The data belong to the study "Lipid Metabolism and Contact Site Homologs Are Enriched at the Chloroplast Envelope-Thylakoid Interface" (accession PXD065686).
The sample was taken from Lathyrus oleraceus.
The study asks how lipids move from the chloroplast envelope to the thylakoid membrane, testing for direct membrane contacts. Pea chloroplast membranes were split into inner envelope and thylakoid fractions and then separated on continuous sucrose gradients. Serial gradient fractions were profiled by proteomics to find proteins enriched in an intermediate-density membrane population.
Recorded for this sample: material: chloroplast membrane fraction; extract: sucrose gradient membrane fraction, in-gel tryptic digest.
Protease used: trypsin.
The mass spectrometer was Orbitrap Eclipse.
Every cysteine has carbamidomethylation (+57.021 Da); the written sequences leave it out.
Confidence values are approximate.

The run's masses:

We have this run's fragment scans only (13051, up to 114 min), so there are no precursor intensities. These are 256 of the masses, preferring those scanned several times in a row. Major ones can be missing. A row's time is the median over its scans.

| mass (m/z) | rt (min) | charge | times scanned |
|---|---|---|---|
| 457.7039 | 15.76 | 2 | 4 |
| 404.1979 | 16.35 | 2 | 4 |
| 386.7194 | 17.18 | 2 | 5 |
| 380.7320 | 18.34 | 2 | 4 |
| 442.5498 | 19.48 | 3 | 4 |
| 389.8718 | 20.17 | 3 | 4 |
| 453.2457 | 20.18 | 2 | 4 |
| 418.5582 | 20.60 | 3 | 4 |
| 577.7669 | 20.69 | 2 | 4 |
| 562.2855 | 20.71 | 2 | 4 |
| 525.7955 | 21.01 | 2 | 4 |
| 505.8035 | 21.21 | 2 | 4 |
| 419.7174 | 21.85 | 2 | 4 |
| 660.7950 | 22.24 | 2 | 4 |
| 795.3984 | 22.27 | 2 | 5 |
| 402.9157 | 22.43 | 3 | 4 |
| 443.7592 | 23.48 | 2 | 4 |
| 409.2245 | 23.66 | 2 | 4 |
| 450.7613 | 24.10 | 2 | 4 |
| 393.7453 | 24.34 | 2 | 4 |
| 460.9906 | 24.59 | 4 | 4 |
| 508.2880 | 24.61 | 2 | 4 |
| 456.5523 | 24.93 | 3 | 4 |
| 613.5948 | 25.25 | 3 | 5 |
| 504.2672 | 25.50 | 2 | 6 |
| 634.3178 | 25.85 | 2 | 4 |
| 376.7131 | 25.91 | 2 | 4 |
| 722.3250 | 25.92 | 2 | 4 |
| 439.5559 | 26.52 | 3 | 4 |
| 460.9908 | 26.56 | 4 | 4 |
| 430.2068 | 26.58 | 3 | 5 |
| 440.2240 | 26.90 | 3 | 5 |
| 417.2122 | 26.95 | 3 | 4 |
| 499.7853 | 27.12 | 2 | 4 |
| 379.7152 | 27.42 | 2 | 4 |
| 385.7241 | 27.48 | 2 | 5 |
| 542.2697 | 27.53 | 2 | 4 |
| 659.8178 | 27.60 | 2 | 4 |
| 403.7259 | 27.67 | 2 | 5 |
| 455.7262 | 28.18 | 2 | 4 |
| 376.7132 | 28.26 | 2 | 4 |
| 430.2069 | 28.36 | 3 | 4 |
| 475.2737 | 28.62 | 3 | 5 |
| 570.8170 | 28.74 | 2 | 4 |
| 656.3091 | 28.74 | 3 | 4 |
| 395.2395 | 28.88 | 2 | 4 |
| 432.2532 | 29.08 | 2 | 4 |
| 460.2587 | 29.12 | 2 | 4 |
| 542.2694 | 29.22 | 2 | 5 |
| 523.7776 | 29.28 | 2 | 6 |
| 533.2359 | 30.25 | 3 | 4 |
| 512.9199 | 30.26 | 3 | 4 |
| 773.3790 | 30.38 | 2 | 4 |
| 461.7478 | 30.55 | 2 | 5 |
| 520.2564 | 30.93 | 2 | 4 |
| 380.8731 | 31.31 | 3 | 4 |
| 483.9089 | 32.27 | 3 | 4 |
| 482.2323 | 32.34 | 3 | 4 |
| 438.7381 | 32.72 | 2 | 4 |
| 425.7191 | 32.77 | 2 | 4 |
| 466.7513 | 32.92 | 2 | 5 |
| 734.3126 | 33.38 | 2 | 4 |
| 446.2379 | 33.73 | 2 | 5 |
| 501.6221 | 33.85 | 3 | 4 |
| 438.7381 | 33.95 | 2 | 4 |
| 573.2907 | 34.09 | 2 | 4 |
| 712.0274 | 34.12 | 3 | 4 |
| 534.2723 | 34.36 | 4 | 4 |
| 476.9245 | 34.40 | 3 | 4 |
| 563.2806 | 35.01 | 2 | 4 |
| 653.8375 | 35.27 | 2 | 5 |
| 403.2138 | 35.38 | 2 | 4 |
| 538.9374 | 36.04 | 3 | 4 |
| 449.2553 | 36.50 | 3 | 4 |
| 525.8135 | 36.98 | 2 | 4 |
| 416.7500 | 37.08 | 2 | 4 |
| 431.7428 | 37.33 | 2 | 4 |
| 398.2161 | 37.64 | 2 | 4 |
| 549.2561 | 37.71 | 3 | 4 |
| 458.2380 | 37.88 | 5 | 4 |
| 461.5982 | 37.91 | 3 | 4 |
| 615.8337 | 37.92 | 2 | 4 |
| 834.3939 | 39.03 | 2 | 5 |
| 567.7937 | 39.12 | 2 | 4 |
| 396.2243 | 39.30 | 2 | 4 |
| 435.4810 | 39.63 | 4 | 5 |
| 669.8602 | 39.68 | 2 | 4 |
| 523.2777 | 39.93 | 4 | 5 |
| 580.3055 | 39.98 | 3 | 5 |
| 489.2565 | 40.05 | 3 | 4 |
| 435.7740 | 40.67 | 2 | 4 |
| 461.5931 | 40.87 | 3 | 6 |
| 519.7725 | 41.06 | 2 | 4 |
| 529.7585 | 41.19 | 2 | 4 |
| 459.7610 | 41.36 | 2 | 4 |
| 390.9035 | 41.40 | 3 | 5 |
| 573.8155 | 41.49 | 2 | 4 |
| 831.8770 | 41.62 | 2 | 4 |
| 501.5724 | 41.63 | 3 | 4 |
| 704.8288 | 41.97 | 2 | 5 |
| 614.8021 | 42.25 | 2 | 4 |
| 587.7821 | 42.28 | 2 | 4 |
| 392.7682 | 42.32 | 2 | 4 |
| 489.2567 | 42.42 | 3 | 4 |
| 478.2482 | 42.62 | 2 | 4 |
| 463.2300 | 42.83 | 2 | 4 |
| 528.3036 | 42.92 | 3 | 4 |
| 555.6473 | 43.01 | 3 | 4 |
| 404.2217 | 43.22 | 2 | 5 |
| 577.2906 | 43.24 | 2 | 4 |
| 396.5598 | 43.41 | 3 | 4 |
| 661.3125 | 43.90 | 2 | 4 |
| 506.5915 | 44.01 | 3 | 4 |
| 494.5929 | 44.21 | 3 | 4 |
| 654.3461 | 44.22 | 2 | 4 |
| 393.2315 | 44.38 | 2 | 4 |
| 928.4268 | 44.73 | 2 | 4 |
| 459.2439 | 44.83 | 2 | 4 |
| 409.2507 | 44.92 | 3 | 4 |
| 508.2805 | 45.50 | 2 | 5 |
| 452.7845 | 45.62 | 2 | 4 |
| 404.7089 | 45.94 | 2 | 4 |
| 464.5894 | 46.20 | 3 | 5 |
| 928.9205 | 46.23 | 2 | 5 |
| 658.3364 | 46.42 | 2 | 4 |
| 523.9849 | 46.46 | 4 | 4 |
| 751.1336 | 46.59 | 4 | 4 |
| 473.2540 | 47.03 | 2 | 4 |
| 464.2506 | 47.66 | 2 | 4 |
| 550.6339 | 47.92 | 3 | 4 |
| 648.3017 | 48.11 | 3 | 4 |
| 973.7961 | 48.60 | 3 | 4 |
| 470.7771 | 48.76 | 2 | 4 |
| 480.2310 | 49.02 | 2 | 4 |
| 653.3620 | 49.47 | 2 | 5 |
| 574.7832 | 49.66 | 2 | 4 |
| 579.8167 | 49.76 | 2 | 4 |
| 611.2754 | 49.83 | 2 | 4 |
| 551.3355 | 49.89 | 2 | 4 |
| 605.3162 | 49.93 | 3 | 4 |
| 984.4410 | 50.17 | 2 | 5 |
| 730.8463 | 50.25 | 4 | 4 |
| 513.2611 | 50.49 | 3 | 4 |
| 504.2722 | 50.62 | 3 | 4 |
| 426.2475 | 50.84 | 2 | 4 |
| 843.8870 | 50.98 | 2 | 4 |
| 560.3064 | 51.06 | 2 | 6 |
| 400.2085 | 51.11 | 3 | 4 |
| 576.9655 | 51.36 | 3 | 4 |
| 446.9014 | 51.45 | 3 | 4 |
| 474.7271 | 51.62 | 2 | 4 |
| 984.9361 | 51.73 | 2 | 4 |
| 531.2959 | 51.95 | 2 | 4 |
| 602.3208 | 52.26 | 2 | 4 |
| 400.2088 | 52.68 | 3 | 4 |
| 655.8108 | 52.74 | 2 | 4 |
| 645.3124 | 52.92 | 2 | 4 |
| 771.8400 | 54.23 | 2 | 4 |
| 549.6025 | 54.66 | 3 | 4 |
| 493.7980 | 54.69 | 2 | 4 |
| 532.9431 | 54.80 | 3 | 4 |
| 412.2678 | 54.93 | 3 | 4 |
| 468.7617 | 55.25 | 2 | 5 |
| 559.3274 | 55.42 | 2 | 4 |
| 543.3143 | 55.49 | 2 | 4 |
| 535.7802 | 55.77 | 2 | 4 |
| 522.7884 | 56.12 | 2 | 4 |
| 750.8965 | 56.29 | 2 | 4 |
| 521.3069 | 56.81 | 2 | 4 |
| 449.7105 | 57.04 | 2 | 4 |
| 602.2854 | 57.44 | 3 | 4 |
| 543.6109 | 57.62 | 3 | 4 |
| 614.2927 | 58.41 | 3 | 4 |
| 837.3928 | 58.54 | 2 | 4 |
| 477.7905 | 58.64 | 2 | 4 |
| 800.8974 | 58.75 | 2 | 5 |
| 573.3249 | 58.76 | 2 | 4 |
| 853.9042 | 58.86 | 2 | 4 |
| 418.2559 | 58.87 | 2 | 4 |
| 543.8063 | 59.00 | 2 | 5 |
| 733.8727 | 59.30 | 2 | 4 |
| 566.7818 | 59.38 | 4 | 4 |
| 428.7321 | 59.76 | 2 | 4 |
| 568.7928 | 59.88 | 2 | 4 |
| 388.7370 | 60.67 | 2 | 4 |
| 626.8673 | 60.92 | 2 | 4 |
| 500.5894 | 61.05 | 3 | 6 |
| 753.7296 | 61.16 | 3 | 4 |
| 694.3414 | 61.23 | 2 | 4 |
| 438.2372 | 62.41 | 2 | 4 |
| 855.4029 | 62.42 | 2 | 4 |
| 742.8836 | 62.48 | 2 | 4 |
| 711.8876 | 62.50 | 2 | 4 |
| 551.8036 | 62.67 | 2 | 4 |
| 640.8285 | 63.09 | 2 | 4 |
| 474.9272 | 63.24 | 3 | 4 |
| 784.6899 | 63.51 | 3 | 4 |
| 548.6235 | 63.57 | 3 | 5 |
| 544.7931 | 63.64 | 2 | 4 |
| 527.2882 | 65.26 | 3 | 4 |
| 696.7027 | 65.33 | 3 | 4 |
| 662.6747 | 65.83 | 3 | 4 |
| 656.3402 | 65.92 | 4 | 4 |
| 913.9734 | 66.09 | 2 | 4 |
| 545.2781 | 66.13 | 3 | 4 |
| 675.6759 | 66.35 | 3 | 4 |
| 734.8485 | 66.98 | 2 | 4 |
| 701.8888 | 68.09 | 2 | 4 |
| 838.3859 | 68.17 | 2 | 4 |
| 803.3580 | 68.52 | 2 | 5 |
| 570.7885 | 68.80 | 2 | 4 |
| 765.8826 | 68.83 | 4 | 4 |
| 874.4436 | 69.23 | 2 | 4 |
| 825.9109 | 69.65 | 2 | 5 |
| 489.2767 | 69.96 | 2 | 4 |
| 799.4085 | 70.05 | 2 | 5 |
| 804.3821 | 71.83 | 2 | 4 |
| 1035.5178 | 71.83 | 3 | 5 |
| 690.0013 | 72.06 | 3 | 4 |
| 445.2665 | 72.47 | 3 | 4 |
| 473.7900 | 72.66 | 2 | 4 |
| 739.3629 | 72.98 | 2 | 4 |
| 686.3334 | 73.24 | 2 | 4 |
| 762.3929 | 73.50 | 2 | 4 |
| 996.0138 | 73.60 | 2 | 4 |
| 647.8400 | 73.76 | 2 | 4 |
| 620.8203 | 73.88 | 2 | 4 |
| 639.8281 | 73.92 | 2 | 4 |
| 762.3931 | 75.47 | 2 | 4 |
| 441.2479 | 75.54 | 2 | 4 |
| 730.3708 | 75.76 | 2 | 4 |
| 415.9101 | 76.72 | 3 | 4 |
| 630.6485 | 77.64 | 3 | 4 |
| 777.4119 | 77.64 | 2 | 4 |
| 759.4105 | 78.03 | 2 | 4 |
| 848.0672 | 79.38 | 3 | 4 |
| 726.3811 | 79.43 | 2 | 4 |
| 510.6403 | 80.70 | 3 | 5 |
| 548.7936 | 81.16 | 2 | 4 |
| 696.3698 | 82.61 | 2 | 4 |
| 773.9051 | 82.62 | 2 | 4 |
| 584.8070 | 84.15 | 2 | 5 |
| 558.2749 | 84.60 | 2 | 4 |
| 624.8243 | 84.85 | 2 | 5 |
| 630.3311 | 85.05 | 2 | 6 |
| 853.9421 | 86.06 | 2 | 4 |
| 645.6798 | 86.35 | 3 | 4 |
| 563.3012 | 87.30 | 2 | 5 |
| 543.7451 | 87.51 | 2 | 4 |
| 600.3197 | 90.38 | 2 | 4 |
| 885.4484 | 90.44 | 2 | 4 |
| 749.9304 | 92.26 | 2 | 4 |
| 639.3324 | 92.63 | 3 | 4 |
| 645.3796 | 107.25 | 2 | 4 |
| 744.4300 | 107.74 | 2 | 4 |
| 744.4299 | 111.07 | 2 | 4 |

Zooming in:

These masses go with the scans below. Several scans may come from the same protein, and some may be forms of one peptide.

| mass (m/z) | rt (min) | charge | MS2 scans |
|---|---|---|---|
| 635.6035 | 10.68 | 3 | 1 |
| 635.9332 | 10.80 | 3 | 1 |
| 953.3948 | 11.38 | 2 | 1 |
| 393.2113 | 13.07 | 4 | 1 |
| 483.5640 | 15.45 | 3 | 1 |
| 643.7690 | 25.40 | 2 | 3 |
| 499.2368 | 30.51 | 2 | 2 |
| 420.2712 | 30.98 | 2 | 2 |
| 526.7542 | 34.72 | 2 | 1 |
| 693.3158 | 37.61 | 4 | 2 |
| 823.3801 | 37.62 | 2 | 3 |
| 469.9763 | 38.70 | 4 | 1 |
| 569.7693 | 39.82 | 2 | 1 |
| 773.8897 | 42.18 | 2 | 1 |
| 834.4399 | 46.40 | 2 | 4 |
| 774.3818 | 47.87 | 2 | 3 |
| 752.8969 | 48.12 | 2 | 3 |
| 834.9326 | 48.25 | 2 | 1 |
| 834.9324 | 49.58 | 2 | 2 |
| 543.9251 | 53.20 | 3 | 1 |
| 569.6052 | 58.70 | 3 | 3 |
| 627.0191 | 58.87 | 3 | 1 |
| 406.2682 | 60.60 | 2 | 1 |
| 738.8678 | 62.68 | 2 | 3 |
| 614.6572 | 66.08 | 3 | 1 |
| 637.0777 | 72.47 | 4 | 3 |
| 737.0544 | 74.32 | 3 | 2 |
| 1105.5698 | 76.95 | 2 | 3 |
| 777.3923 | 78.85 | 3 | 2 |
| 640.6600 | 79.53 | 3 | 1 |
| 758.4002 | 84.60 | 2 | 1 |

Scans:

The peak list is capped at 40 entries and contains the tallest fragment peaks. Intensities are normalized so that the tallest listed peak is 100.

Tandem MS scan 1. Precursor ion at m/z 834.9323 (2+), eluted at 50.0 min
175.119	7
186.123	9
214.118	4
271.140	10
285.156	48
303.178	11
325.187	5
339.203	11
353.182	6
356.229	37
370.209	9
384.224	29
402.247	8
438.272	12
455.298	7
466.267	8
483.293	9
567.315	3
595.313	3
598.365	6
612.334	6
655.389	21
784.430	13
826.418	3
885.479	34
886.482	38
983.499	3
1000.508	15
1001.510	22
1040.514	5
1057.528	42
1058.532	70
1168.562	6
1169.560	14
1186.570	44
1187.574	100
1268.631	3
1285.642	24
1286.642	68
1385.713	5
Top candidate: LGNVVEGN[Deamidated]TEGPVVQR (almost certain, 99%)
From: Protein TOC75, chloroplastic (TOC75, Q43715)
What each peak is: 175.119 [y1], 303.178 [y2], 402.247 [y3], 598.365 [y5], 655.389 [y6], 784.430 [y7], 885.479 [y8], 1000.508 [y9], 1057.528 [y10], 1186.570 [y11], 1285.642 [y12], 285.156 [b3], 384.224 [b4], 483.293 [b5], 612.334 [b6], 466.267 [b5-NH3], 595.313 [b6-NH3], 356.229 [a4], 455.298 [a5], 826.418 [precursor-NH3++], 186.123 [internal NV-CO], 214.118 [internal NV], 271.140 [internal GNV], 370.209 [internal GNVV], 886.482 [y8 iso1]

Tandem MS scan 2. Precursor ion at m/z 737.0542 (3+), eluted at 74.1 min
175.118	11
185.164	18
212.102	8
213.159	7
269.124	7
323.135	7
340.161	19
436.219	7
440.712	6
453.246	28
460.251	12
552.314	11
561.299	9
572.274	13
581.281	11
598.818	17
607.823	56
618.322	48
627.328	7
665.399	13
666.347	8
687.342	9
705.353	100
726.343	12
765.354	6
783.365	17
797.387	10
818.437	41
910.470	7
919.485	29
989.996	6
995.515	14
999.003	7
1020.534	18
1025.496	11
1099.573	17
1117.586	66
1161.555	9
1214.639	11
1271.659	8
Top candidate: VLPNGAISADGPPTTLSGTGIDR (almost certain, 99%)
From: Protein TOC75, chloroplastic (TOC75, Q43715)
What each peak is: 175.118 [y1], 460.251 [y4], 561.299 [y5], 618.322 [y6], 705.353 [y7], 818.437 [y8], 919.485 [y9], 1020.534 [y10], 1117.586 [y11], 1214.639 [y12], 607.823 [y12++], 1271.659 [y13], 999.003 [y21++], 213.159 [b2], 552.314 [b6], 665.399 [b7], 995.515 [b11], 687.342 [y7-H2O], 1099.573 [y11-H2O], 598.818 [y12-H2O++], 627.328 [y13-H2O++], 989.996 [y21-H2O++], 185.164 [a2], 212.102 [internal PN], 269.124 [internal PNG], 340.161 [internal PNGA], 453.246 [internal PNGAI]

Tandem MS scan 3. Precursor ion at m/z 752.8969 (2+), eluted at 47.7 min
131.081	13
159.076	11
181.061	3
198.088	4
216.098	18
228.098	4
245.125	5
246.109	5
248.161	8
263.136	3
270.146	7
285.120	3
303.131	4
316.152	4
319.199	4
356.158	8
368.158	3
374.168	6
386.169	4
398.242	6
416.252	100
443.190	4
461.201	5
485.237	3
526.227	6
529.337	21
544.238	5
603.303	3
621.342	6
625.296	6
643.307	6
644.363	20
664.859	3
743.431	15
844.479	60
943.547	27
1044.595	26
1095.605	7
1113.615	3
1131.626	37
Top candidate: SASQSTVTVDIPATK (almost certain, 99%)
From: Protein TIC 40, chloroplastic (TIC40, Q8GT66)
What each peak is: 248.161 [y2], 319.199 [y3], 416.252 [y4], 529.337 [y5], 644.363 [y6], 743.431 [y7], 844.479 [y8], 943.547 [y9], 1044.595 [y10], 1131.626 [y11], 159.076 [b2], 246.109 [b3], 374.168 [b4], 461.201 [b5], 398.242 [y4-H2O], 1113.615 [y11-H2O], 621.342 [y12-H2O++], 664.859 [y13-H2O++], 228.098 [b3-H2O], 356.158 [b4-H2O], 443.190 [b5-H2O], 544.238 [b6-H2O], 643.307 [b7-H2O], 131.081 [a2], 198.088 [internal SQ-H2O], 216.098 [internal SQ], 270.146 [internal PAT], 285.120 [internal SQS-H2O], 303.131 [internal SQS], 316.152 [internal TVD]

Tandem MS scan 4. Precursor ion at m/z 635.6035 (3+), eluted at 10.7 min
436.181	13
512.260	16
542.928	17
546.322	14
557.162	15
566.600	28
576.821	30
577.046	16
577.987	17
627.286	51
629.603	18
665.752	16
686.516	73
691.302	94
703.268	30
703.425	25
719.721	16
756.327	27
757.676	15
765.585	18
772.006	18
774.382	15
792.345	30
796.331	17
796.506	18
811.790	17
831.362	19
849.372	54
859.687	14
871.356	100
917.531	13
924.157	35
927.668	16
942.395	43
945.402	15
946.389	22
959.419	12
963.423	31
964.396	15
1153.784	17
Top candidate: GRSPNDEDANGTGSRENE (highly likely, 90%)
From: Uncharacterized protein (KIW84_064789, A0A9D4WFA7)
What each peak is: 691.302 [y6], 792.345 [y7], 849.372 [y8], 963.423 [y9], 512.260 [b5], 627.286 [b6], 756.327 [b7], 871.356 [b8], 436.181 [b8++], 942.395 [b9], 831.362 [y8-H2O], 945.402 [y9-H2O], 946.389 [y9-NH3], 629.603 [precursor-H2O+++]

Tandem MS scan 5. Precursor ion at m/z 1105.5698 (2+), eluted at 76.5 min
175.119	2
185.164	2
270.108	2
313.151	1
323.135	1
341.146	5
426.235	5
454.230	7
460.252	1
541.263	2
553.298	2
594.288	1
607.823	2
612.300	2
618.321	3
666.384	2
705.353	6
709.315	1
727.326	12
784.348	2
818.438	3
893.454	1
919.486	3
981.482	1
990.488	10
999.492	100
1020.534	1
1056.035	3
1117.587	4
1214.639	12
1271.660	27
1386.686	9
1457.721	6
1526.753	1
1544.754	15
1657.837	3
Relative to scan 2, the neutral mass is about 0.98 Da heavier. Shared peaks include that scan's y7, y8, y9, y10, y11, y12, y12++ and y13. Moved by the same mass, divided by the ion's charge: that scan's b6 to 553.298, b7 to 666.384, y21++ to 999.492.
Top candidate: VLPN[Deamidated]GAISADGPPTTLSGTGIDR (highly likely, 95%)
From: Protein TOC75, chloroplastic (TOC75, Q43715)
What each peak is: 175.119 [y1], 460.252 [y4], 618.321 [y6], 705.353 [y7], 818.438 [y8], 919.486 [y9], 1020.534 [y10], 1117.587 [y11], 1214.639 [y12], 607.823 [y12++], 1271.660 [y13], 1386.686 [y14], 1457.721 [y15], 1544.754 [y16], 1657.837 [y17], 893.454 [y19++], 999.492 [y21++], 1056.035 [y22++], 553.298 [b6], 666.384 [b7], 1526.753 [y16-H2O], 990.488 [y21-H2O++], 185.164 [a2], 270.108 [internal PN[Deamidated]G], 341.146 [internal PN[Deamidated]GA], 454.230 [internal PN[Deamidated]GAI], 541.263 [internal PN[Deamidated]GAIS]

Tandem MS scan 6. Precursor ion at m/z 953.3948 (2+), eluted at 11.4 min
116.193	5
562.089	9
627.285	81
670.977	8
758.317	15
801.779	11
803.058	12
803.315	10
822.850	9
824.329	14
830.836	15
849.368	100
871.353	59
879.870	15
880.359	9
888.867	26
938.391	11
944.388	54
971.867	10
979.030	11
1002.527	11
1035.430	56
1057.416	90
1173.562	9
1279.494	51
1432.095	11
Compared with scan 4, the neutral mass is about 0.99 Da heavier. The peaks in common include that scan's b6, b8 and y8.
Top candidate: GRSPNDEDAN[Deamidated]GTGSRENE (highly likely, 90%)
From: Uncharacterized protein (KIW84_064789, A0A9D4WFA7)
What each peak is: 849.368 [y8], 1035.430 [y10], 1279.494 [y12], 803.315 [y15++], 627.285 [b6], 871.353 [b8], 1057.416 [b10], 758.317 [b15++], 822.850 [b16++], 879.870 [b17++], 944.388 [precursor-H2O++]

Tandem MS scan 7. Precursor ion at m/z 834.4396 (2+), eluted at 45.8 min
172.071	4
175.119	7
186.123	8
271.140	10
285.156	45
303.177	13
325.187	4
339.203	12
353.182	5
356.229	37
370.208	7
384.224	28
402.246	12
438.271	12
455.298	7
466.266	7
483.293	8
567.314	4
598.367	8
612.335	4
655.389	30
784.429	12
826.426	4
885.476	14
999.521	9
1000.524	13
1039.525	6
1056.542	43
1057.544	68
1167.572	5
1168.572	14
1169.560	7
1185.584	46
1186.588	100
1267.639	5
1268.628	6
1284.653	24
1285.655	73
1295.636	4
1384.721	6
Relative to scan 1, this peptide measures about 0.99 Da lighter. Shared peaks include scan 1's b6, y1, y2, y3, y5, y6, y7 and y8. Moved by the same mass: that scan's y9 to 999.521, y10 to 1056.542, y11 to 1185.584, y12 to 1284.653.
Top candidate: LGNVVEGNTEGPVVQR (almost certain, 99%)
From: Protein TOC75, chloroplastic (TOC75, Q43715)
What each peak is: 175.119 [y1], 303.177 [y2], 402.246 [y3], 598.367 [y5], 655.389 [y6], 784.429 [y7], 885.476 [y8], 999.521 [y9], 1056.542 [y10], 1185.584 [y11], 1284.653 [y12], 285.156 [b3], 384.224 [b4], 483.293 [b5], 612.335 [b6], 1167.572 [b12], 1039.525 [y10-NH3], 1267.639 [y12-NH3], 466.266 [b5-NH3], 356.229 [a4], 455.298 [a5], 172.071 [internal GN], 271.140 [internal GNV], 370.208 [internal GNVV]

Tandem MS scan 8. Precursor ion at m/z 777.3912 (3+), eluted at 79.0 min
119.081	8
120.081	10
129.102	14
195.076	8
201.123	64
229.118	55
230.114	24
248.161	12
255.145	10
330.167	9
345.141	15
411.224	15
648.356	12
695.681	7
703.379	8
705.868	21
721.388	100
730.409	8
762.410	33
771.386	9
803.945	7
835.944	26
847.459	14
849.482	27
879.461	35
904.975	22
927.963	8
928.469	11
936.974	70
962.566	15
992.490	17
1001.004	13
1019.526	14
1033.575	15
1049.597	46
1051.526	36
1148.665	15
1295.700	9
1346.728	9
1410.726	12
Top candidate: VETQDSFLDM[Oxidation]VSLKPGGVYTK (almost certain, 99%)
From: Protein TOC75, chloroplastic (TOC75, Q43715)
What each peak is: 248.161 [y2], 411.224 [y3], 721.388 [y7], 849.482 [y8], 962.566 [y9], 1049.597 [y10], 1148.665 [y11], 1295.700 [y12], 648.356 [y12++], 1410.726 [y13], 705.868 [y13++], 762.410 [y14++], 835.944 [y15++], 879.461 [y16++], 936.974 [y17++], 1001.004 [y18++], 1051.526 [y19++], 229.118 [b2], 330.167 [b3], 129.102 [y1-H2O], 703.379 [y7-H2O], 1346.728 [y13-CH4SO], 730.409 [y14-CH4SO++], 803.945 [y15-CH4SO++], 847.459 [y16-CH4SO++], 904.975 [y17-CH4SO++], 927.963 [y17-H2O++], 928.469 [y17-NH3++], 992.490 [y18-NH3++], 1019.526 [y19-CH4SO++], 201.123 [a2], 771.386 [precursor-H2O+++], 230.114 [internal TQ], 345.141 [internal TQD], 120.081 [Imm-F]

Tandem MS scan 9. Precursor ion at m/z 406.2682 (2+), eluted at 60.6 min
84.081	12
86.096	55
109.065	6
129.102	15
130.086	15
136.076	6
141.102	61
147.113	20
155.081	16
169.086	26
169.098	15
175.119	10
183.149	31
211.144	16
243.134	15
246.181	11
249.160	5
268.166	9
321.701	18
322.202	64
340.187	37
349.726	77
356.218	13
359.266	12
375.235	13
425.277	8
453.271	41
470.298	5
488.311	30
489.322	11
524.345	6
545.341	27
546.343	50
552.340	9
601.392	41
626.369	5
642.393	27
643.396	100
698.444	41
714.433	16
Top candidate: LPLELVK (almost certain, 99%)
From: Zinc metalloprotease egy1 (KIW84_032921, A0A9D5B2Z6)
What each peak is: 147.113 [y1], 246.181 [y2], 359.266 [y3], 488.311 [y4], 601.392 [y5], 698.444 [y6], 349.726 [y6++], 211.144 [b2], 453.271 [b4], 129.102 [y1-H2O], 130.086 [y1-NH3], 470.298 [y4-H2O], 183.149 [a2], 425.277 [a4], 340.187 [internal PLE], 356.218 [internal LEL], 552.340 [internal PLELV], 84.081 [Imm-K-NH3], 86.096 [Imm-L/I]

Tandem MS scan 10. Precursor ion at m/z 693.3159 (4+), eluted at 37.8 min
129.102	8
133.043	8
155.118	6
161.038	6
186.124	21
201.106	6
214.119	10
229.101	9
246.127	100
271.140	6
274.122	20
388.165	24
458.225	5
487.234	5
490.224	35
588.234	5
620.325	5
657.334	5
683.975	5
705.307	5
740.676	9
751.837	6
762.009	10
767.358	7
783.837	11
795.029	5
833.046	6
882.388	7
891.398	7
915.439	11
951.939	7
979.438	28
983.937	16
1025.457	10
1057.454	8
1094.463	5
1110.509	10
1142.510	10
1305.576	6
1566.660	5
Top candidate: CINVGLM[Oxidation]GQSKPVEM[Dioxidation]DPDMSEKEK (less likely, 25%); or CINVGLM[Oxidation]GQSKPVEMDPDM[Dioxidation]SEKEK (less likely, 10%)
From: Protein TOC75, chloroplastic (TOC75, Q43715), if the peptide is right
What each peak is, taking the likeliest candidate: 620.325 [y5], 1566.660 [y13], 783.837 [y13++], 891.398 [y15++], 983.937 [y17++], 1057.454 [y18++], 705.307 [y18+++], 1142.510 [y20++], 762.009 [y20+++], 795.029 [y21+++], 833.046 [y22+++], 274.122 [b2], 388.165 [b3], 487.234 [b4], 657.334 [b6], 129.102 [y1-H2O], 882.388 [y15-H2O++], 1025.457 [y18-CH4SO++], 1110.509 [y20-CH4SO++], 133.043 [a1], 246.127 [a2], 186.124 [internal NV-CO], 214.119 [internal NV], 271.140 [internal NVG]

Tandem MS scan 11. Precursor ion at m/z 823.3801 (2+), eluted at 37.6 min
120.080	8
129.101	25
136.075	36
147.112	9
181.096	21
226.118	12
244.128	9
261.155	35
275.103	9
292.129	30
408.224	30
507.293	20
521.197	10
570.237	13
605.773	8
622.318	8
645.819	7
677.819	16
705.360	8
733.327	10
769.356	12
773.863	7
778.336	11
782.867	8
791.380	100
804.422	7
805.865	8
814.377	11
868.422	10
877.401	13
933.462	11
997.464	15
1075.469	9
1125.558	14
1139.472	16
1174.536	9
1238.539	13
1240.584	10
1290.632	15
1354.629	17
Top candidate: YQNDKEVM[Oxidation]DVFNK (almost certain, 99%)
From: Protein TIC 40, chloroplastic (TIC40, Q8GT66)
What each peak is: 147.112 [y1], 261.155 [y2], 408.224 [y3], 507.293 [y4], 622.318 [y5], 769.356 [y6], 868.422 [y7], 997.464 [y8], 1125.558 [y9], 1240.584 [y10], 1354.629 [y11], 677.819 [y11++], 292.129 [b2], 521.197 [b4], 778.336 [b6], 877.401 [b7], 1139.472 [b9], 570.237 [b9++], 1238.539 [b10], 129.101 [y1-H2O], 244.128 [y2-NH3], 705.360 [y6-CH4SO], 804.422 [y7-CH4SO], 933.462 [y8-CH4SO], 1290.632 [y11-CH4SO], 645.819 [y11-CH4SO++], 733.327 [y12-NH3++], 275.103 [b2-NH3], 1075.469 [b9-CH4SO], 1174.536 [b10-CH4SO], 791.380 [precursor-CH4SO++], 814.377 [precursor-H2O++], 120.080 [Imm-F], 136.075 [Imm-Y]

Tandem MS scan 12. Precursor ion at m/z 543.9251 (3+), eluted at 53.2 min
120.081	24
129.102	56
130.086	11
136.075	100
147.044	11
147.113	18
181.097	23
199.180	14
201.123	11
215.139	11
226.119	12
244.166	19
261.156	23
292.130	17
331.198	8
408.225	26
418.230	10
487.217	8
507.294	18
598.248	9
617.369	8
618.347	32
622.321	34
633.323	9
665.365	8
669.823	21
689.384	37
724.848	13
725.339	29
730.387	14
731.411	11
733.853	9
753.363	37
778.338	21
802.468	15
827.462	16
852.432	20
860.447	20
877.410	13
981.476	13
Compared with scan 11, this peptide measures about 15.99 Da lighter. Shared peaks include that scan's b2, b6, b7, y1, y2, y3, y4 and y5. Moved by the same mass, divided by the ion's charge: scan 11's y6 to 753.363, y7 to 852.432, y8 to 981.476, y11++ to 669.823.
Top candidate: YQNDKEVMDVFNK (almost certain, 99%)
From: Protein TIC 40, chloroplastic (TIC40, Q8GT66)
What each peak is: 147.113 [y1], 261.156 [y2], 408.225 [y3], 507.294 [y4], 622.321 [y5], 753.363 [y6], 852.432 [y7], 981.476 [y8], 669.823 [y11++], 733.853 [y12++], 292.130 [b2], 778.338 [b6], 877.410 [b7], 129.102 [y1-H2O], 130.086 [y1-NH3], 724.848 [y12-H2O++], 725.339 [y12-NH3++], 487.217 [internal NDKE], 120.081 [Imm-F], 136.075 [Imm-Y]

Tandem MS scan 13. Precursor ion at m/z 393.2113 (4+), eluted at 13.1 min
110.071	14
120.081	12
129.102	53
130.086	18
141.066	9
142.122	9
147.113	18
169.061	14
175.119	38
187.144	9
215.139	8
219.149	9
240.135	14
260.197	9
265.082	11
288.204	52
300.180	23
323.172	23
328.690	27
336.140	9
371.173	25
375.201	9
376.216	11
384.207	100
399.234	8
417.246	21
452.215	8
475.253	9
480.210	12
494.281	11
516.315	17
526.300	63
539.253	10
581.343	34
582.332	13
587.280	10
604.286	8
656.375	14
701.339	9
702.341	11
Top candidate: LTGSQSSAEKPSHLK (highly likely, 90%)
From: Protein RETICULATA-RELATED 3 (KIW84_033874, A0A9D4XWY1)
What each peak is: 147.113 [y1], 260.197 [y2], 581.343 [y5], 215.139 [b2], 475.253 [b14+++], 129.102 [y1-H2O], 130.086 [y1-NH3], 187.144 [a2], 110.071 [Imm-H]

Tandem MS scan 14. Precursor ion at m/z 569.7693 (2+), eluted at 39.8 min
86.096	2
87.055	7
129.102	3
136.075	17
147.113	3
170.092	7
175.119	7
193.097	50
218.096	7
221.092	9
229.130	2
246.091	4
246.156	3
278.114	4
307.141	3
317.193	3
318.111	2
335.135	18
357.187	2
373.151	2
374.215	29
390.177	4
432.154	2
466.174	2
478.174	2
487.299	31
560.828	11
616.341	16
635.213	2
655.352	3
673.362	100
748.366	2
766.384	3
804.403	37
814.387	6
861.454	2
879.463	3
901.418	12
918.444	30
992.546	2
Top candidate: GYNMGEIGAAR (almost certain, 99%)
From: Protein TOC75, chloroplastic (TOC75, Q43715)
What each peak is: 175.119 [y1], 246.156 [y2], 317.193 [y3], 374.215 [y4], 487.299 [y5], 616.341 [y6], 673.362 [y7], 804.403 [y8], 918.444 [y9], 221.092 [b2], 335.135 [b3], 466.174 [b4], 229.130 [y2-NH3], 357.187 [y4-NH3], 655.352 [y7-H2O], 901.418 [y9-NH3], 318.111 [b3-NH3], 635.213 [b6-NH3], 193.097 [a2], 307.141 [a3], 218.096 [internal NM-CO], 246.091 [internal NM], 278.114 [internal YN], 432.154 [internal NMGE], 86.096 [Imm-L/I], 87.055 [Imm-N], 136.075 [Imm-Y]

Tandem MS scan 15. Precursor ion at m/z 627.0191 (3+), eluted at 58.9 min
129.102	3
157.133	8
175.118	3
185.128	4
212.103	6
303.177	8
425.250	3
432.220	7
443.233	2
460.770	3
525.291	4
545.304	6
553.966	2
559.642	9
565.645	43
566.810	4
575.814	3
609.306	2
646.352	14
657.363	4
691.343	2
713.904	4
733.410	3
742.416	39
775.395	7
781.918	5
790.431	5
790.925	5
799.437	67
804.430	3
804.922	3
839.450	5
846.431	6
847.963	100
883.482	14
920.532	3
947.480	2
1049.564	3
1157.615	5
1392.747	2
Top candidate: IAPNGIRPLTAETIEQR (almost certain, 99%)
From: Protein TIC 22-like, chloroplastic (KIW84_071927, A0A9D4VM10)
What each peak is: 175.118 [y1], 303.177 [y2], 432.220 [y3], 545.304 [y4], 646.352 [y5], 775.395 [y6], 846.431 [y7], 947.480 [y8], 1157.615 [y10], 657.363 [y11++], 713.904 [y12++], 742.416 [y13++], 799.437 [y14++], 847.963 [y15++], 565.645 [y15+++], 883.482 [y16++], 185.128 [b2], 733.410 [y13-H2O++], 790.431 [y14-H2O++], 790.925 [y14-NH3++], 839.450 [y15-NH3++], 157.133 [a2], 212.103 [internal PN]

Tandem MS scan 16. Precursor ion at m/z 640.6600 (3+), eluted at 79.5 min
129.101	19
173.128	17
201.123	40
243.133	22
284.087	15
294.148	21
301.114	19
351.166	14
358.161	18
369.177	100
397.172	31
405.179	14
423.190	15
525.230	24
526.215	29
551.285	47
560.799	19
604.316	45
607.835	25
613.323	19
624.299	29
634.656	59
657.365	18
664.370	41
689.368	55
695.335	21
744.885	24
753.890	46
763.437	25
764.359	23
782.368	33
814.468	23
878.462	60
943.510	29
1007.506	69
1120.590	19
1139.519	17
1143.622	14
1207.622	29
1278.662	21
Top candidate: QGDIEVASLEDVIKEM[Oxidation]K (almost certain, 99%)
From: Protein TIC 22-like, chloroplastic (KIW84_071927, A0A9D4VM10)
What each peak is: 294.148 [y2], 423.190 [y3], 551.285 [y4], 664.370 [y5], 763.437 [y6], 878.462 [y7], 1007.506 [y8], 1120.590 [y9], 560.799 [y9++], 1207.622 [y10], 604.316 [y10++], 1278.662 [y11], 689.368 [y12++], 753.890 [y13++], 301.114 [b3], 129.101 [y1-H2O], 405.179 [y3-H2O], 814.468 [y7-CH4SO], 943.510 [y8-CH4SO], 1143.622 [y10-CH4SO], 657.365 [y12-CH4SO++], 744.885 [y13-H2O++], 284.087 [b3-NH3], 397.172 [b4-NH3], 525.230 [b5-H2O], 526.215 [b5-NH3], 624.299 [b6-H2O], 695.335 [b7-H2O], 782.368 [b8-H2O], 1139.519 [b11-H2O], 634.656 [precursor-H2O+++], 173.128 [internal SL-CO], 201.123 [internal SL], 243.133 [internal IE], 358.161 [internal DIE]

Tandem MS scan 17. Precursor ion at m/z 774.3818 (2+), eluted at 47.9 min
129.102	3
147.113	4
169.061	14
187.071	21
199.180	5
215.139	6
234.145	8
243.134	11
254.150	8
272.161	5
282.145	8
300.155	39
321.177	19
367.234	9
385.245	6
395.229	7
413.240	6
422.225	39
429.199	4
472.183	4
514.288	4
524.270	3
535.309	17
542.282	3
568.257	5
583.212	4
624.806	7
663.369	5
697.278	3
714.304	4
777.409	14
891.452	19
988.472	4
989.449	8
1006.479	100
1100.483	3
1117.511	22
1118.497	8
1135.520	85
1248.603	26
Top candidate: EGLLEN[Deamidated]NNQITSSK (highly likely, 95%)
From: Protein RETICULATA-RELATED 3 (KIW84_033874, A0A9D4XWY1)
What each peak is: 147.113 [y1], 234.145 [y2], 321.177 [y3], 422.225 [y4], 535.309 [y5], 663.369 [y6], 777.409 [y7], 891.452 [y8], 1006.479 [y9], 1135.520 [y10], 1248.603 [y11], 624.806 [y11++], 187.071 [b2], 300.155 [b3], 413.240 [b4], 542.282 [b5], 129.102 [y1-H2O], 988.472 [y9-H2O], 989.449 [y9-NH3], 1117.511 [y10-H2O], 1118.497 [y10-NH3], 169.061 [b2-H2O], 282.145 [b3-H2O], 395.229 [b4-H2O], 524.270 [b5-H2O], 272.161 [a3], 385.245 [a4], 514.288 [a5], 215.139 [internal IT], 243.134 [internal LE]

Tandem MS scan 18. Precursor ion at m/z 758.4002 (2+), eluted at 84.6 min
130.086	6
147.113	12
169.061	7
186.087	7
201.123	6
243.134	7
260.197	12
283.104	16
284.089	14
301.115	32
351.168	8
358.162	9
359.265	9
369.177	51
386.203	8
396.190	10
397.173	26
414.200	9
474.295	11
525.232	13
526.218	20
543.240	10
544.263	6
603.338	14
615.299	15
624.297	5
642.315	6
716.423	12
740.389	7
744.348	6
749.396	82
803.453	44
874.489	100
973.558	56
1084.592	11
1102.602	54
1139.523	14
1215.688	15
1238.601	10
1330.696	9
Compared with scan 16, this peptide measures about 404.17 Da lighter. Recurring here: that scan's b3. Shifted by that mass: scan 16's y4 to 147.113 (y1 here), y5 to 260.197 (y2 here), y6 to 359.265 (y3 here), y7 to 474.295 (y4 here), y8 to 603.338 (y5 here).
Top candidate: QGDIEVASLEDVIK (almost certain, 99%)
From: Protein TIC 22-like, chloroplastic (KIW84_071927, A0A9D4VM10)
What each peak is: 147.113 [y1], 260.197 [y2], 359.265 [y3], 474.295 [y4], 603.338 [y5], 716.423 [y6], 803.453 [y7], 874.489 [y8], 973.558 [y9], 1102.602 [y10], 1215.688 [y11], 1330.696 [y12], 186.087 [b2], 301.115 [b3], 414.200 [b4], 543.240 [b5], 642.315 [b6], 130.086 [y1-NH3], 1084.592 [y10-H2O], 169.061 [b2-NH3], 283.104 [b3-H2O], 284.089 [b3-NH3], 396.190 [b4-H2O], 397.173 [b4-NH3], 525.232 [b5-H2O], 526.218 [b5-NH3], 624.297 [b6-H2O], 1139.523 [b11-H2O], 1238.601 [b12-H2O], 386.203 [a4], 749.396 [precursor-H2O++], 201.123 [internal SL], 243.134 [internal IE], 358.162 [internal DIE]

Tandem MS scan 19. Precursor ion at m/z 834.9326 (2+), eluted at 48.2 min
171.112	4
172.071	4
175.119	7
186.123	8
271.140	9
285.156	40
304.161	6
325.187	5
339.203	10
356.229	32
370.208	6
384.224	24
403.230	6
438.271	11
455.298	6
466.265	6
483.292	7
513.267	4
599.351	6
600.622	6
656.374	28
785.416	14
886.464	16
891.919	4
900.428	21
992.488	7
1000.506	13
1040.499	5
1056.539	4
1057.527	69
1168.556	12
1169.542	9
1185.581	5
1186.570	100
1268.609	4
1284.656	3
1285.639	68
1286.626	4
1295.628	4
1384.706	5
Same precursor as scan 1, but 2 min earlier. A modification may sit on another residue here, which would move the fragments between the two sites. Shared peaks include scan 1's b3, b4, b5, y1, y9, y10, y11 and y12.
Top candidate: LGNVVEGNTEGPVVQ[Deamidated]R (almost certain, 99%)
From: Protein TOC75, chloroplastic (TOC75, Q43715)
What each peak is: 175.119 [y1], 304.161 [y2], 403.230 [y3], 599.351 [y5], 656.374 [y6], 785.416 [y7], 886.464 [y8], 1000.506 [y9], 1057.527 [y10], 1186.570 [y11], 1285.639 [y12], 1384.706 [y13], 171.112 [b2], 285.156 [b3], 384.224 [b4], 483.292 [b5], 1040.499 [y10-NH3], 1168.556 [y11-H2O], 1169.542 [y11-NH3], 1268.609 [y12-NH3], 466.265 [b5-NH3], 356.229 [a4], 455.298 [a5], 172.071 [internal GN], 271.140 [internal GNV], 370.208 [internal GNVV]

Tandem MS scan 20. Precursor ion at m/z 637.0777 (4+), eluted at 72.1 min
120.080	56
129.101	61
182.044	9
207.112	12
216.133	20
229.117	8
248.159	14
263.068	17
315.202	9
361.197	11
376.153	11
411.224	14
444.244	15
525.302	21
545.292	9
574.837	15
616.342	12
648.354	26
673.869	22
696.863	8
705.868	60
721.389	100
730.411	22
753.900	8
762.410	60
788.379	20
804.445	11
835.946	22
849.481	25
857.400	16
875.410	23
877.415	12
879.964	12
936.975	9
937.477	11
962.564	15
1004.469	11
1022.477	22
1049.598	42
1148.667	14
Relative to scan 8, this peptide measures about 215.13 Da heavier. Shared peaks include scan 8's y9, y10, y11, y12++, y13++, y14++, y15++ and y17++. Moved by the same mass: scan 8's b2 to 444.244 (b4 here), b3 to 545.292 (b5 here).
Top candidate: SKVETQDSFLDM[Oxidation]VSLKPGGVYTK (almost certain, 99%)
From: Protein TOC75, chloroplastic (TOC75, Q43715)
What each peak is: 248.159 [y2], 411.224 [y3], 721.389 [y7], 361.197 [y7++], 849.481 [y8], 962.564 [y9], 1049.598 [y10], 525.302 [y10++], 1148.667 [y11], 574.837 [y11++], 648.354 [y12++], 705.868 [y13++], 762.410 [y14++], 835.946 [y15++], 936.975 [y17++], 216.133 [b2], 315.202 [b3], 444.244 [b4], 545.292 [b5], 788.379 [b7], 875.410 [b8], 1022.477 [b9], 129.101 [y1-H2O], 673.869 [y13-CH4SO++], 696.863 [y13-H2O++], 730.411 [y14-CH4SO++], 753.900 [y14-NH3++], 857.400 [b8-H2O], 1004.469 [b9-H2O], 229.117 [internal VE], 263.068 [internal DM[Oxidation]], 376.153 [internal LDM[Oxidation]], 120.080 [Imm-F], 937.477 [y17++ iso1]

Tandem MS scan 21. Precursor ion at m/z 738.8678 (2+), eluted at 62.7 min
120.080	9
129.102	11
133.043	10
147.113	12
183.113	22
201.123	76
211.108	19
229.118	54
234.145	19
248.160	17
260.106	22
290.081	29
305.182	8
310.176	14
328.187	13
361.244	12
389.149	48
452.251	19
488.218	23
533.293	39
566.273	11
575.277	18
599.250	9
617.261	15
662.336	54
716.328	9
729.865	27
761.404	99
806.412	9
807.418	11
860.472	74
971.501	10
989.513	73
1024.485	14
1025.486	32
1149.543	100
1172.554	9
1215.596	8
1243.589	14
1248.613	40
Top candidate: EVVCEVVEGDITK (almost certain, 99%)
From: Protein TOC75, chloroplastic (TOC75, Q43715)
What each peak is: 147.113 [y1], 248.160 [y2], 361.244 [y3], 533.293 [y5], 662.336 [y6], 761.404 [y7], 860.472 [y8], 989.513 [y9], 1149.543 [y10], 575.277 [y10++], 1248.613 [y11], 229.118 [b2], 328.187 [b3], 488.218 [b4], 617.261 [b5], 716.328 [b6], 129.102 [y1-H2O], 971.501 [y9-H2O], 566.273 [y10-H2O++], 211.108 [b2-H2O], 310.176 [b3-H2O], 599.250 [b5-H2O], 201.123 [a2], 729.865 [precursor-H2O++], 260.106 [internal VC], 290.081 [internal CE], 389.149 [internal VCE], 133.043 [Imm-C(cam)]

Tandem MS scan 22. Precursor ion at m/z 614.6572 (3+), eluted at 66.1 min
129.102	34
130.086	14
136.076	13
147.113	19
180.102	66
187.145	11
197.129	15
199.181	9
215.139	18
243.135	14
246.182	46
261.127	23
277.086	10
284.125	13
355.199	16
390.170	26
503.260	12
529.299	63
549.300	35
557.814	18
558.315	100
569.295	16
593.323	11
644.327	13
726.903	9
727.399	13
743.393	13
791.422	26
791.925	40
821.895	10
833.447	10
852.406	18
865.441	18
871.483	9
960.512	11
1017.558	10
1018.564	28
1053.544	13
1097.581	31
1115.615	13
Top candidate: LM[Oxidation]ELLEPEKVDPADVK (almost certain, 99%)
From: Zinc metalloprotease egy1 (KIW84_032921, A0A9D5B2Z6)
What each peak is: 147.113 [y1], 246.182 [y2], 529.299 [y5], 644.327 [y6], 743.393 [y7], 871.483 [y8], 1097.581 [y10], 549.300 [y10++], 726.903 [y13++], 791.422 [y14++], 261.127 [b2], 390.170 [b3], 129.102 [y1-H2O], 130.086 [y1-NH3], 197.129 [b2-CH4SO], 593.323 [precursor-CH4SO+++], 284.125 [internal DPA], 355.199 [internal PEK], 569.295 [internal PEKVD], 727.399 [y13++ iso1], 791.925 [y14++ iso1]

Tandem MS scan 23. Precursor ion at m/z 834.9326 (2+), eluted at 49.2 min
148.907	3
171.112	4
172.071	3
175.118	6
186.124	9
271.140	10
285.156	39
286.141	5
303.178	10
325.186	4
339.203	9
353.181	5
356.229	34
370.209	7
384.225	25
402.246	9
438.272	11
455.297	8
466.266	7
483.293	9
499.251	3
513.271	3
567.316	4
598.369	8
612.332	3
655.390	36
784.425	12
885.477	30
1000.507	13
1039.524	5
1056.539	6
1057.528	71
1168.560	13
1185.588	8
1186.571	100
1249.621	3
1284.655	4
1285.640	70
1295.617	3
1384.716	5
Same precursor as scan 19. A modification may sit on another residue here, which would move the fragments between the two sites. Recurring here: that scan's b4, b5, y1, y9, y10, y11, y12 and y13.
Top candidate: LGNVVEGN[Deamidated]TEGPVVQR (almost certain, 99%)
From: Protein TOC75, chloroplastic (TOC75, Q43715)
What each peak is: 175.118 [y1], 303.178 [y2], 402.246 [y3], 598.369 [y5], 655.390 [y6], 784.425 [y7], 885.477 [y8], 1000.507 [y9], 1057.528 [y10], 1186.571 [y11], 1285.640 [y12], 1384.716 [y13], 171.112 [b2], 285.156 [b3], 384.225 [b4], 483.293 [b5], 612.332 [b6], 1039.524 [y10-H2O], 466.266 [b5-NH3], 356.229 [a4], 455.297 [a5], 172.071 [internal GN], 271.140 [internal GNV], 286.141 [internal VEG], 370.209 [internal GNVV]

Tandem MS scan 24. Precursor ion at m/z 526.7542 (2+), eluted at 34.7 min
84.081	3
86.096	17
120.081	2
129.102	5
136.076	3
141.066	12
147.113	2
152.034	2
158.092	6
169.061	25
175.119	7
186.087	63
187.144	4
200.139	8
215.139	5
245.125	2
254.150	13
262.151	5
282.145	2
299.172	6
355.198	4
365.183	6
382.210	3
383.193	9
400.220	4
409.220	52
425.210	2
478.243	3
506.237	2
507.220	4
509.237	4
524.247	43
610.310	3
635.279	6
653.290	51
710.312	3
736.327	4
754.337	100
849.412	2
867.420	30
Top candidate: ANITEN[Deamidated]FSR (almost certain, 99%)
From: Protein TOC75, chloroplastic (TOC75, Q43715)
What each peak is: 175.119 [y1], 262.151 [y2], 409.220 [y3], 524.247 [y4], 653.290 [y5], 754.337 [y6], 867.420 [y7], 186.087 [b2], 299.172 [b3], 400.220 [b4], 245.125 [y2-NH3], 506.237 [y4-H2O], 507.220 [y4-NH3], 635.279 [y5-H2O], 736.327 [y6-H2O], 849.412 [y7-H2O], 425.210 [y7-H2O++], 169.061 [b2-NH3], 282.145 [b3-NH3], 382.210 [b4-H2O], 383.193 [b4-NH3], 158.092 [a2], 187.144 [internal IT-CO], 215.139 [internal IT], 86.096 [Imm-L/I], 120.081 [Imm-F]

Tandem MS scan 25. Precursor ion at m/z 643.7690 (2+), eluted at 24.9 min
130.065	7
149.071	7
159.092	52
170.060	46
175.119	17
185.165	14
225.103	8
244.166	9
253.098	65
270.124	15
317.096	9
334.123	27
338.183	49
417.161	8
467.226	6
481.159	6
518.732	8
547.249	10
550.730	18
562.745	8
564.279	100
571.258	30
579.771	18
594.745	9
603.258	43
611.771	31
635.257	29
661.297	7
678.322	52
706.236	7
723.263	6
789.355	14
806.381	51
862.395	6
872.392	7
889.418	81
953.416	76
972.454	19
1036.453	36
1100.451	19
Top candidate: WM[Oxidation]M[Oxidation]QNPEYR (almost certain, 99%)
From: Protein TIC 40, chloroplastic (TIC40, Q8GT66)
What each peak is: 175.119 [y1], 338.183 [y2], 467.226 [y3], 564.279 [y4], 678.322 [y5], 806.381 [y6], 953.416 [y7], 1100.451 [y8], 550.730 [y8++], 334.123 [b2], 481.159 [b3], 723.263 [b5], 547.249 [y4-NH3], 661.297 [y5-NH3], 789.355 [y6-NH3], 889.418 [y7-CH4SO], 1036.453 [y8-CH4SO], 518.732 [y8-CH4SO++], 270.124 [b2-CH4SO], 417.161 [b3-CH4SO], 706.236 [b5-NH3], 611.771 [precursor-CH4SO++], 635.257 [precursor-NH3++], 159.092 [Imm-W]

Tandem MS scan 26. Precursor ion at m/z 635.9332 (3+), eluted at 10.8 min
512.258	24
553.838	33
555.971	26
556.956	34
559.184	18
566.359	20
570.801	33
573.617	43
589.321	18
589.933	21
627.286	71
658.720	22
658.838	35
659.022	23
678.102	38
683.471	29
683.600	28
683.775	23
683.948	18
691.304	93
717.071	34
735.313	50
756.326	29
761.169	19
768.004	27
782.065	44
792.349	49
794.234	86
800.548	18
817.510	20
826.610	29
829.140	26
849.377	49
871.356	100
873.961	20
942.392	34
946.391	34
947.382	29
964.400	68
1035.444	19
Same neutral mass as scan 6, in a different charge state. Shared peaks include that scan's b6, b8, y8 and y10.
Top candidate: GRSPNDEDAN[Deamidated]GTGSRENE (highly likely, 90%)
From: Uncharacterized protein (KIW84_064789, A0A9D4WFA7)
What each peak is: 691.304 [y6], 792.349 [y7], 849.377 [y8], 964.400 [y9], 1035.444 [y10], 512.258 [b5], 627.286 [b6], 756.326 [b7], 871.356 [b8], 942.392 [b9], 946.391 [y9-H2O], 947.382 [y9-NH3]

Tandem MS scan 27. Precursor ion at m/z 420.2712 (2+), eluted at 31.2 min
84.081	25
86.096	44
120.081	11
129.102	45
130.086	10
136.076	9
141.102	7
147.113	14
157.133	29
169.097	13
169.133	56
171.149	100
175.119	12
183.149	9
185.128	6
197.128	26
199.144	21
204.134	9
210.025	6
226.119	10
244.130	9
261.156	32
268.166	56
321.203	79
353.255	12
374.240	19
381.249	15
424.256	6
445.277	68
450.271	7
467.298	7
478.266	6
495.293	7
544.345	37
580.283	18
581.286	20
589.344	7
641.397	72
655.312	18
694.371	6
Top candidate: VVPVALNK (almost certain, 99%)
From: Protein TIC 22-like, chloroplastic (KIW84_071927, A0A9D4VM10)
What each peak is: 147.113 [y1], 261.156 [y2], 374.240 [y3], 445.277 [y4], 544.345 [y5], 641.397 [y6], 321.203 [y6++], 199.144 [b2], 129.102 [y1-H2O], 130.086 [y1-NH3], 244.130 [y2-NH3], 171.149 [a2], 157.133 [internal AL-CO], 169.133 [internal VP-CO], 185.128 [internal AL], 197.128 [internal VP], 268.166 [internal PVA], 381.249 [internal PVAL], 495.293 [internal PVALN], 84.081 [Imm-K-NH3], 86.096 [Imm-L/I]

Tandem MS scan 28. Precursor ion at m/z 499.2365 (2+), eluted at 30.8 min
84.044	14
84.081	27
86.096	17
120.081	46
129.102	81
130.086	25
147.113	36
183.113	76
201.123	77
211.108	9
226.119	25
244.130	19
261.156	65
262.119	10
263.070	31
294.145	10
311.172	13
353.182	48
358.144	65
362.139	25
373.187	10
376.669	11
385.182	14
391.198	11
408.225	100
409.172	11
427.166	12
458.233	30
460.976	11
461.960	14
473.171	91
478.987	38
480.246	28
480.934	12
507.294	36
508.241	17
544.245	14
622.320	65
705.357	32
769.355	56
Against scan 11, the neutral mass is about 648.29 Da lighter. The peaks in common include that scan's y1, y2, y3, y4, y5 and y6.
Top candidate: EVM[Oxidation]DVFNK (almost certain, 99%)
From: Protein TIC 40, chloroplastic (TIC40, Q8GT66)
What each peak is: 147.113 [y1], 261.156 [y2], 408.225 [y3], 507.294 [y4], 622.320 [y5], 769.355 [y6], 385.182 [y6++], 129.102 [y1-H2O], 130.086 [y1-NH3], 244.130 [y2-NH3], 391.198 [y3-NH3], 705.357 [y6-CH4SO], 353.182 [y6-CH4SO++], 376.669 [y6-NH3++], 211.108 [b2-H2O], 358.144 [b3-H2O], 473.171 [b4-H2O], 201.123 [a2], 262.119 [internal FN], 263.070 [internal M[Oxidation]D], 362.139 [internal VM[Oxidation]D], 84.044 [Imm-E-H2O], 84.081 [Imm-K-NH3], 120.081 [Imm-F]

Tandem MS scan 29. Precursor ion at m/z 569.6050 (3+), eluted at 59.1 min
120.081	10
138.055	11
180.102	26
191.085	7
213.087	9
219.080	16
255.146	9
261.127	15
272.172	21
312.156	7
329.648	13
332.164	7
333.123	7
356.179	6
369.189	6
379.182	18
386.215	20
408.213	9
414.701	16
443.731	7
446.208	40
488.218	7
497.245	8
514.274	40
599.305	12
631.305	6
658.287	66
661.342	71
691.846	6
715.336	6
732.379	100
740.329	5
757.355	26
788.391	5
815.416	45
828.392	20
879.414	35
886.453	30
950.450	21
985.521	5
Top candidate: IM[Oxidation]ANPDVAM[Oxidation]AFQNPR (almost certain, 99%)
From: Protein TIC 40, chloroplastic (TIC40, Q8GT66)
What each peak is: 272.172 [y2], 386.215 [y3], 514.274 [y4], 661.342 [y5], 732.379 [y6], 879.414 [y7], 950.450 [y8], 631.305 [y11++], 261.127 [b2], 332.164 [b3], 446.208 [b4], 658.287 [b6], 757.355 [b7], 828.392 [b8], 255.146 [y2-NH3], 369.189 [y3-NH3], 497.245 [y4-NH3], 815.416 [y7-CH4SO], 886.453 [y8-CH4SO], 985.521 [y9-CH4SO], 599.305 [y11-CH4SO++], 715.336 [y13-NH3++], 740.329 [b7-NH3], 191.085 [internal M[Oxidation]A-CO], 213.087 [internal PD], 219.080 [internal M[Oxidation]A], 312.156 [internal PDV], 333.123 [internal M[Oxidation]AN], 120.081 [Imm-F]

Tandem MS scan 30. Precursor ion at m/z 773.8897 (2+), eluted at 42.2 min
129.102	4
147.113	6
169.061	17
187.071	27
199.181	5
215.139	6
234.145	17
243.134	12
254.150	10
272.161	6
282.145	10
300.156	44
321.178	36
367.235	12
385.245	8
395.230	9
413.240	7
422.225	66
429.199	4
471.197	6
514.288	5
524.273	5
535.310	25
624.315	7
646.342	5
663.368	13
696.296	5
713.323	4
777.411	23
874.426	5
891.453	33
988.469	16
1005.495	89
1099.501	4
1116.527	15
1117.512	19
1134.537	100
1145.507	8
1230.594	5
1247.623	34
Compared with scan 17, the neutral mass is about 0.98 Da lighter. The peaks in common include scan 17's y1, y2, y3, y4, y5, y6, y7 and y8. Shifted by that mass, divided by the ion's charge: scan 17's y9 to 1005.495, y10 to 1134.537, y11 to 1247.623, y11++ to 624.315.
Top candidate: EGLLENNNQITSSK (almost certain, 99%)
From: Protein RETICULATA-RELATED 3 (KIW84_033874, A0A9D4XWY1)
What each peak is: 147.113 [y1], 234.145 [y2], 321.178 [y3], 422.225 [y4], 535.310 [y5], 663.368 [y6], 777.411 [y7], 891.453 [y8], 1005.495 [y9], 1134.537 [y10], 1247.623 [y11], 624.315 [y11++], 187.071 [b2], 300.156 [b3], 413.240 [b4], 129.102 [y1-H2O], 646.342 [y6-NH3], 874.426 [y8-NH3], 988.469 [y9-NH3], 1116.527 [y10-H2O], 1117.512 [y10-NH3], 1230.594 [y11-NH3], 169.061 [b2-H2O], 282.145 [b3-H2O], 395.230 [b4-H2O], 524.273 [b5-H2O], 272.161 [a3], 385.245 [a4], 215.139 [internal IT], 243.134 [internal LE], 471.197 [internal NNNQ]

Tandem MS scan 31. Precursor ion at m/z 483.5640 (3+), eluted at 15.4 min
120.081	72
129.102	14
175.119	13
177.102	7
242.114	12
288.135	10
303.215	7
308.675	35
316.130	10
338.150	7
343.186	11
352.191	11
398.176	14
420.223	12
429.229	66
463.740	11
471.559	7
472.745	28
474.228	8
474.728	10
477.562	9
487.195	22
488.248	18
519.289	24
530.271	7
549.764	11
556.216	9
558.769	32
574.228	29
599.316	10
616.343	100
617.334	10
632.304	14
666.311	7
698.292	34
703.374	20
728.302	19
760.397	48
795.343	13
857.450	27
Top candidate: QGFGDSPGSPSERK (almost certain, 99%)
From: a variant or close relative of Protein TIC 40, chloroplastic (TIC40, Q8GT66)
What each peak is: 303.215 [y2], 519.289 [y4], 616.343 [y5], 308.675 [y5++], 703.374 [y6], 352.191 [y6++], 760.397 [y7], 857.450 [y8], 429.229 [y8++], 472.745 [y9++], 558.769 [y11++], 632.304 [y12++], 129.102 [y1-H2O], 599.316 [y5-NH3], 343.186 [y6-H2O++], 420.223 [y8-H2O++], 463.740 [y9-H2O++], 549.764 [y11-H2O++], 316.130 [b3-NH3], 487.195 [b5-H2O], 574.228 [b6-H2O], 728.302 [b8-H2O], 477.562 [precursor-H2O+++], 242.114 [internal SPG], 120.081 [Imm-F]

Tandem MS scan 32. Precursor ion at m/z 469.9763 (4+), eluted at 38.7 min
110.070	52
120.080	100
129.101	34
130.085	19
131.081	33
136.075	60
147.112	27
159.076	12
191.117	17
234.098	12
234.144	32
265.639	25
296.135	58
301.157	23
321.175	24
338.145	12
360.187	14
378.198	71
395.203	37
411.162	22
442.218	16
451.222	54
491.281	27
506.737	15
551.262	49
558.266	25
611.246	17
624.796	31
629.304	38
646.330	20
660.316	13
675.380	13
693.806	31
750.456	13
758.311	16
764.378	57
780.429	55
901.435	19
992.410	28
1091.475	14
Top candidate: GTHVYAFAEHGTDLGSSK (almost certain, 99%)
From: Protein TOC75, chloroplastic (TOC75, Q43715)
What each peak is: 147.112 [y1], 234.144 [y2], 321.175 [y3], 378.198 [y4], 491.281 [y5], 764.378 [y8], 901.435 [y9], 451.222 [y9++], 551.262 [y11++], 624.796 [y12++], 660.316 [y13++], 159.076 [b2], 296.135 [b3], 395.203 [b4], 558.266 [b5], 629.304 [b6], 693.806 [b13++], 129.101 [y1-H2O], 130.085 [y1-NH3], 360.187 [y4-H2O], 442.218 [y9-H2O++], 506.737 [y10-H2O++], 131.081 [a2], 338.145 [internal AEH], 411.162 [internal HGTD], 110.070 [Imm-H], 120.080 [Imm-F], 136.075 [Imm-Y]

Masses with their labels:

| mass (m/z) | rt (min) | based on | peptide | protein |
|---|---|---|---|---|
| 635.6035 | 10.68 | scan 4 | GRSPNDEDANGTGSRENE | Uncharacterized protein (A0A9D4WFA7) |
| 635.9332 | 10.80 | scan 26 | GRSPNDEDAN[Deamidated]GTGSRENE | Uncharacterized protein (A0A9D4WFA7) |
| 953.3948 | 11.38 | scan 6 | GRSPNDEDAN[Deamidated]GTGSRENE | Uncharacterized protein (A0A9D4WFA7) |
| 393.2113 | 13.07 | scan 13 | LTGSQSSAEKPSHLK | Protein RETICULATA-RELATED 3 (A0A9D4XWY1) |
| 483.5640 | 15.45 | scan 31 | QGFGDSPGSPSERK | a variant or close relative of TIC40 |
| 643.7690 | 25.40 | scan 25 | WM[Oxidation]M[Oxidation]QNPEYR | TIC40 |
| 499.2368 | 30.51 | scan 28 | EVM[Oxidation]DVFNK | TIC40 |
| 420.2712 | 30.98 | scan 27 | VVPVALNK | Protein TIC 22-like, chloroplastic (A0A9D4VM10) |
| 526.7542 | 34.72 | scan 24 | ANITEN[Deamidated]FSR | TOC75 |
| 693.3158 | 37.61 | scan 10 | CINVGLM[Oxidation]GQSKPVEM[Dioxidation]DPDMSEKEK (only a guess) | TOC75, if the peptide is right |
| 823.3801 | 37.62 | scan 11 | YQNDKEVM[Oxidation]DVFNK | TIC40 |
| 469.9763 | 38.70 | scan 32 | GTHVYAFAEHGTDLGSSK | TOC75 |
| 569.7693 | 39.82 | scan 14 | GYNMGEIGAAR | TOC75 |
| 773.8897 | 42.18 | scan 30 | EGLLENNNQITSSK | Protein RETICULATA-RELATED 3 (A0A9D4XWY1) |
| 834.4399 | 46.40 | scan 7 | LGNVVEGNTEGPVVQR | TOC75 |
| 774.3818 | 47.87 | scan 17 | EGLLEN[Deamidated]NNQITSSK | Protein RETICULATA-RELATED 3 (A0A9D4XWY1) |
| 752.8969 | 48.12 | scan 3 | SASQSTVTVDIPATK | TIC40 |
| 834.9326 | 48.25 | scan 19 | LGNVVEGNTEGPVVQ[Deamidated]R | TOC75 |
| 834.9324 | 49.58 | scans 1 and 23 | LGNVVEGN[Deamidated]TEGPVVQR | TOC75 |
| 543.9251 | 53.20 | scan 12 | YQNDKEVMDVFNK | TIC40 |
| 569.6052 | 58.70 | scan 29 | IM[Oxidation]ANPDVAM[Oxidation]AFQNPR | TIC40 |
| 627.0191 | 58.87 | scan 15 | IAPNGIRPLTAETIEQR | Protein TIC 22-like, chloroplastic (A0A9D4VM10) |
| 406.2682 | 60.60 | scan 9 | LPLELVK | Zinc metalloprotease egy1 (A0A9D5B2Z6) |
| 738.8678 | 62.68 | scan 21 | EVVCEVVEGDITK | TOC75 |
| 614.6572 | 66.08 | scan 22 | LM[Oxidation]ELLEPEKVDPADVK | Zinc metalloprotease egy1 (A0A9D5B2Z6) |
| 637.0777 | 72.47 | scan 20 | SKVETQDSFLDM[Oxidation]VSLKPGGVYTK | TOC75 |
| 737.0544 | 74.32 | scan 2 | VLPNGAISADGPPTTLSGTGIDR | TOC75 |
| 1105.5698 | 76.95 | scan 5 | VLPN[Deamidated]GAISADGPPTTLSGTGIDR | TOC75 |
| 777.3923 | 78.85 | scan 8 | VETQDSFLDM[Oxidation]VSLKPGGVYTK | TOC75 |
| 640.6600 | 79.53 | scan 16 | QGDIEVASLEDVIKEM[Oxidation]K | Protein TIC 22-like, chloroplastic (A0A9D4VM10) |
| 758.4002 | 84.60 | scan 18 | QGDIEVASLEDVIK | Protein TIC 22-like, chloroplastic (A0A9D4VM10) |

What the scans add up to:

- Scans 1, 2, 5, 7, 8, 14, 19, 20, 21, 23, 24 and 32: 8 peptides of Protein TOC75, chloroplastic (TOC75, Q43715). These scans cover residues 175-197, 347-359, 368-383, 558-566, 595-617, 716-726 and 741-758 of its 809 residues. Scan 10 may belong here too.
- Scans 3, 11, 12, 25, 28, 29 and 31: 6 peptides of Protein TIC 40, chloroplastic (TIC40, Q8GT66) or of its close relatives.
- Scans 9 and 22: 2 peptides of Zinc metalloprotease egy1 (KIW84_032921, A0A9D5B2Z6). These scans cover residues 117-132 and 255-261 of its 537 residues.
- Scans 13, 17 and 30: 2 peptides of Protein RETICULATA-RELATED 3 (KIW84_033874, A0A9D4XWY1). These scans cover residues 303-317 and 329-342 of its 342 residues.
- Scans 15, 16, 18 and 27: 4 peptides of Protein TIC 22-like, chloroplastic (KIW84_071927, A0A9D4VM10). These scans cover residues 61-77, 135-142 and 229-245 of its 273 residues.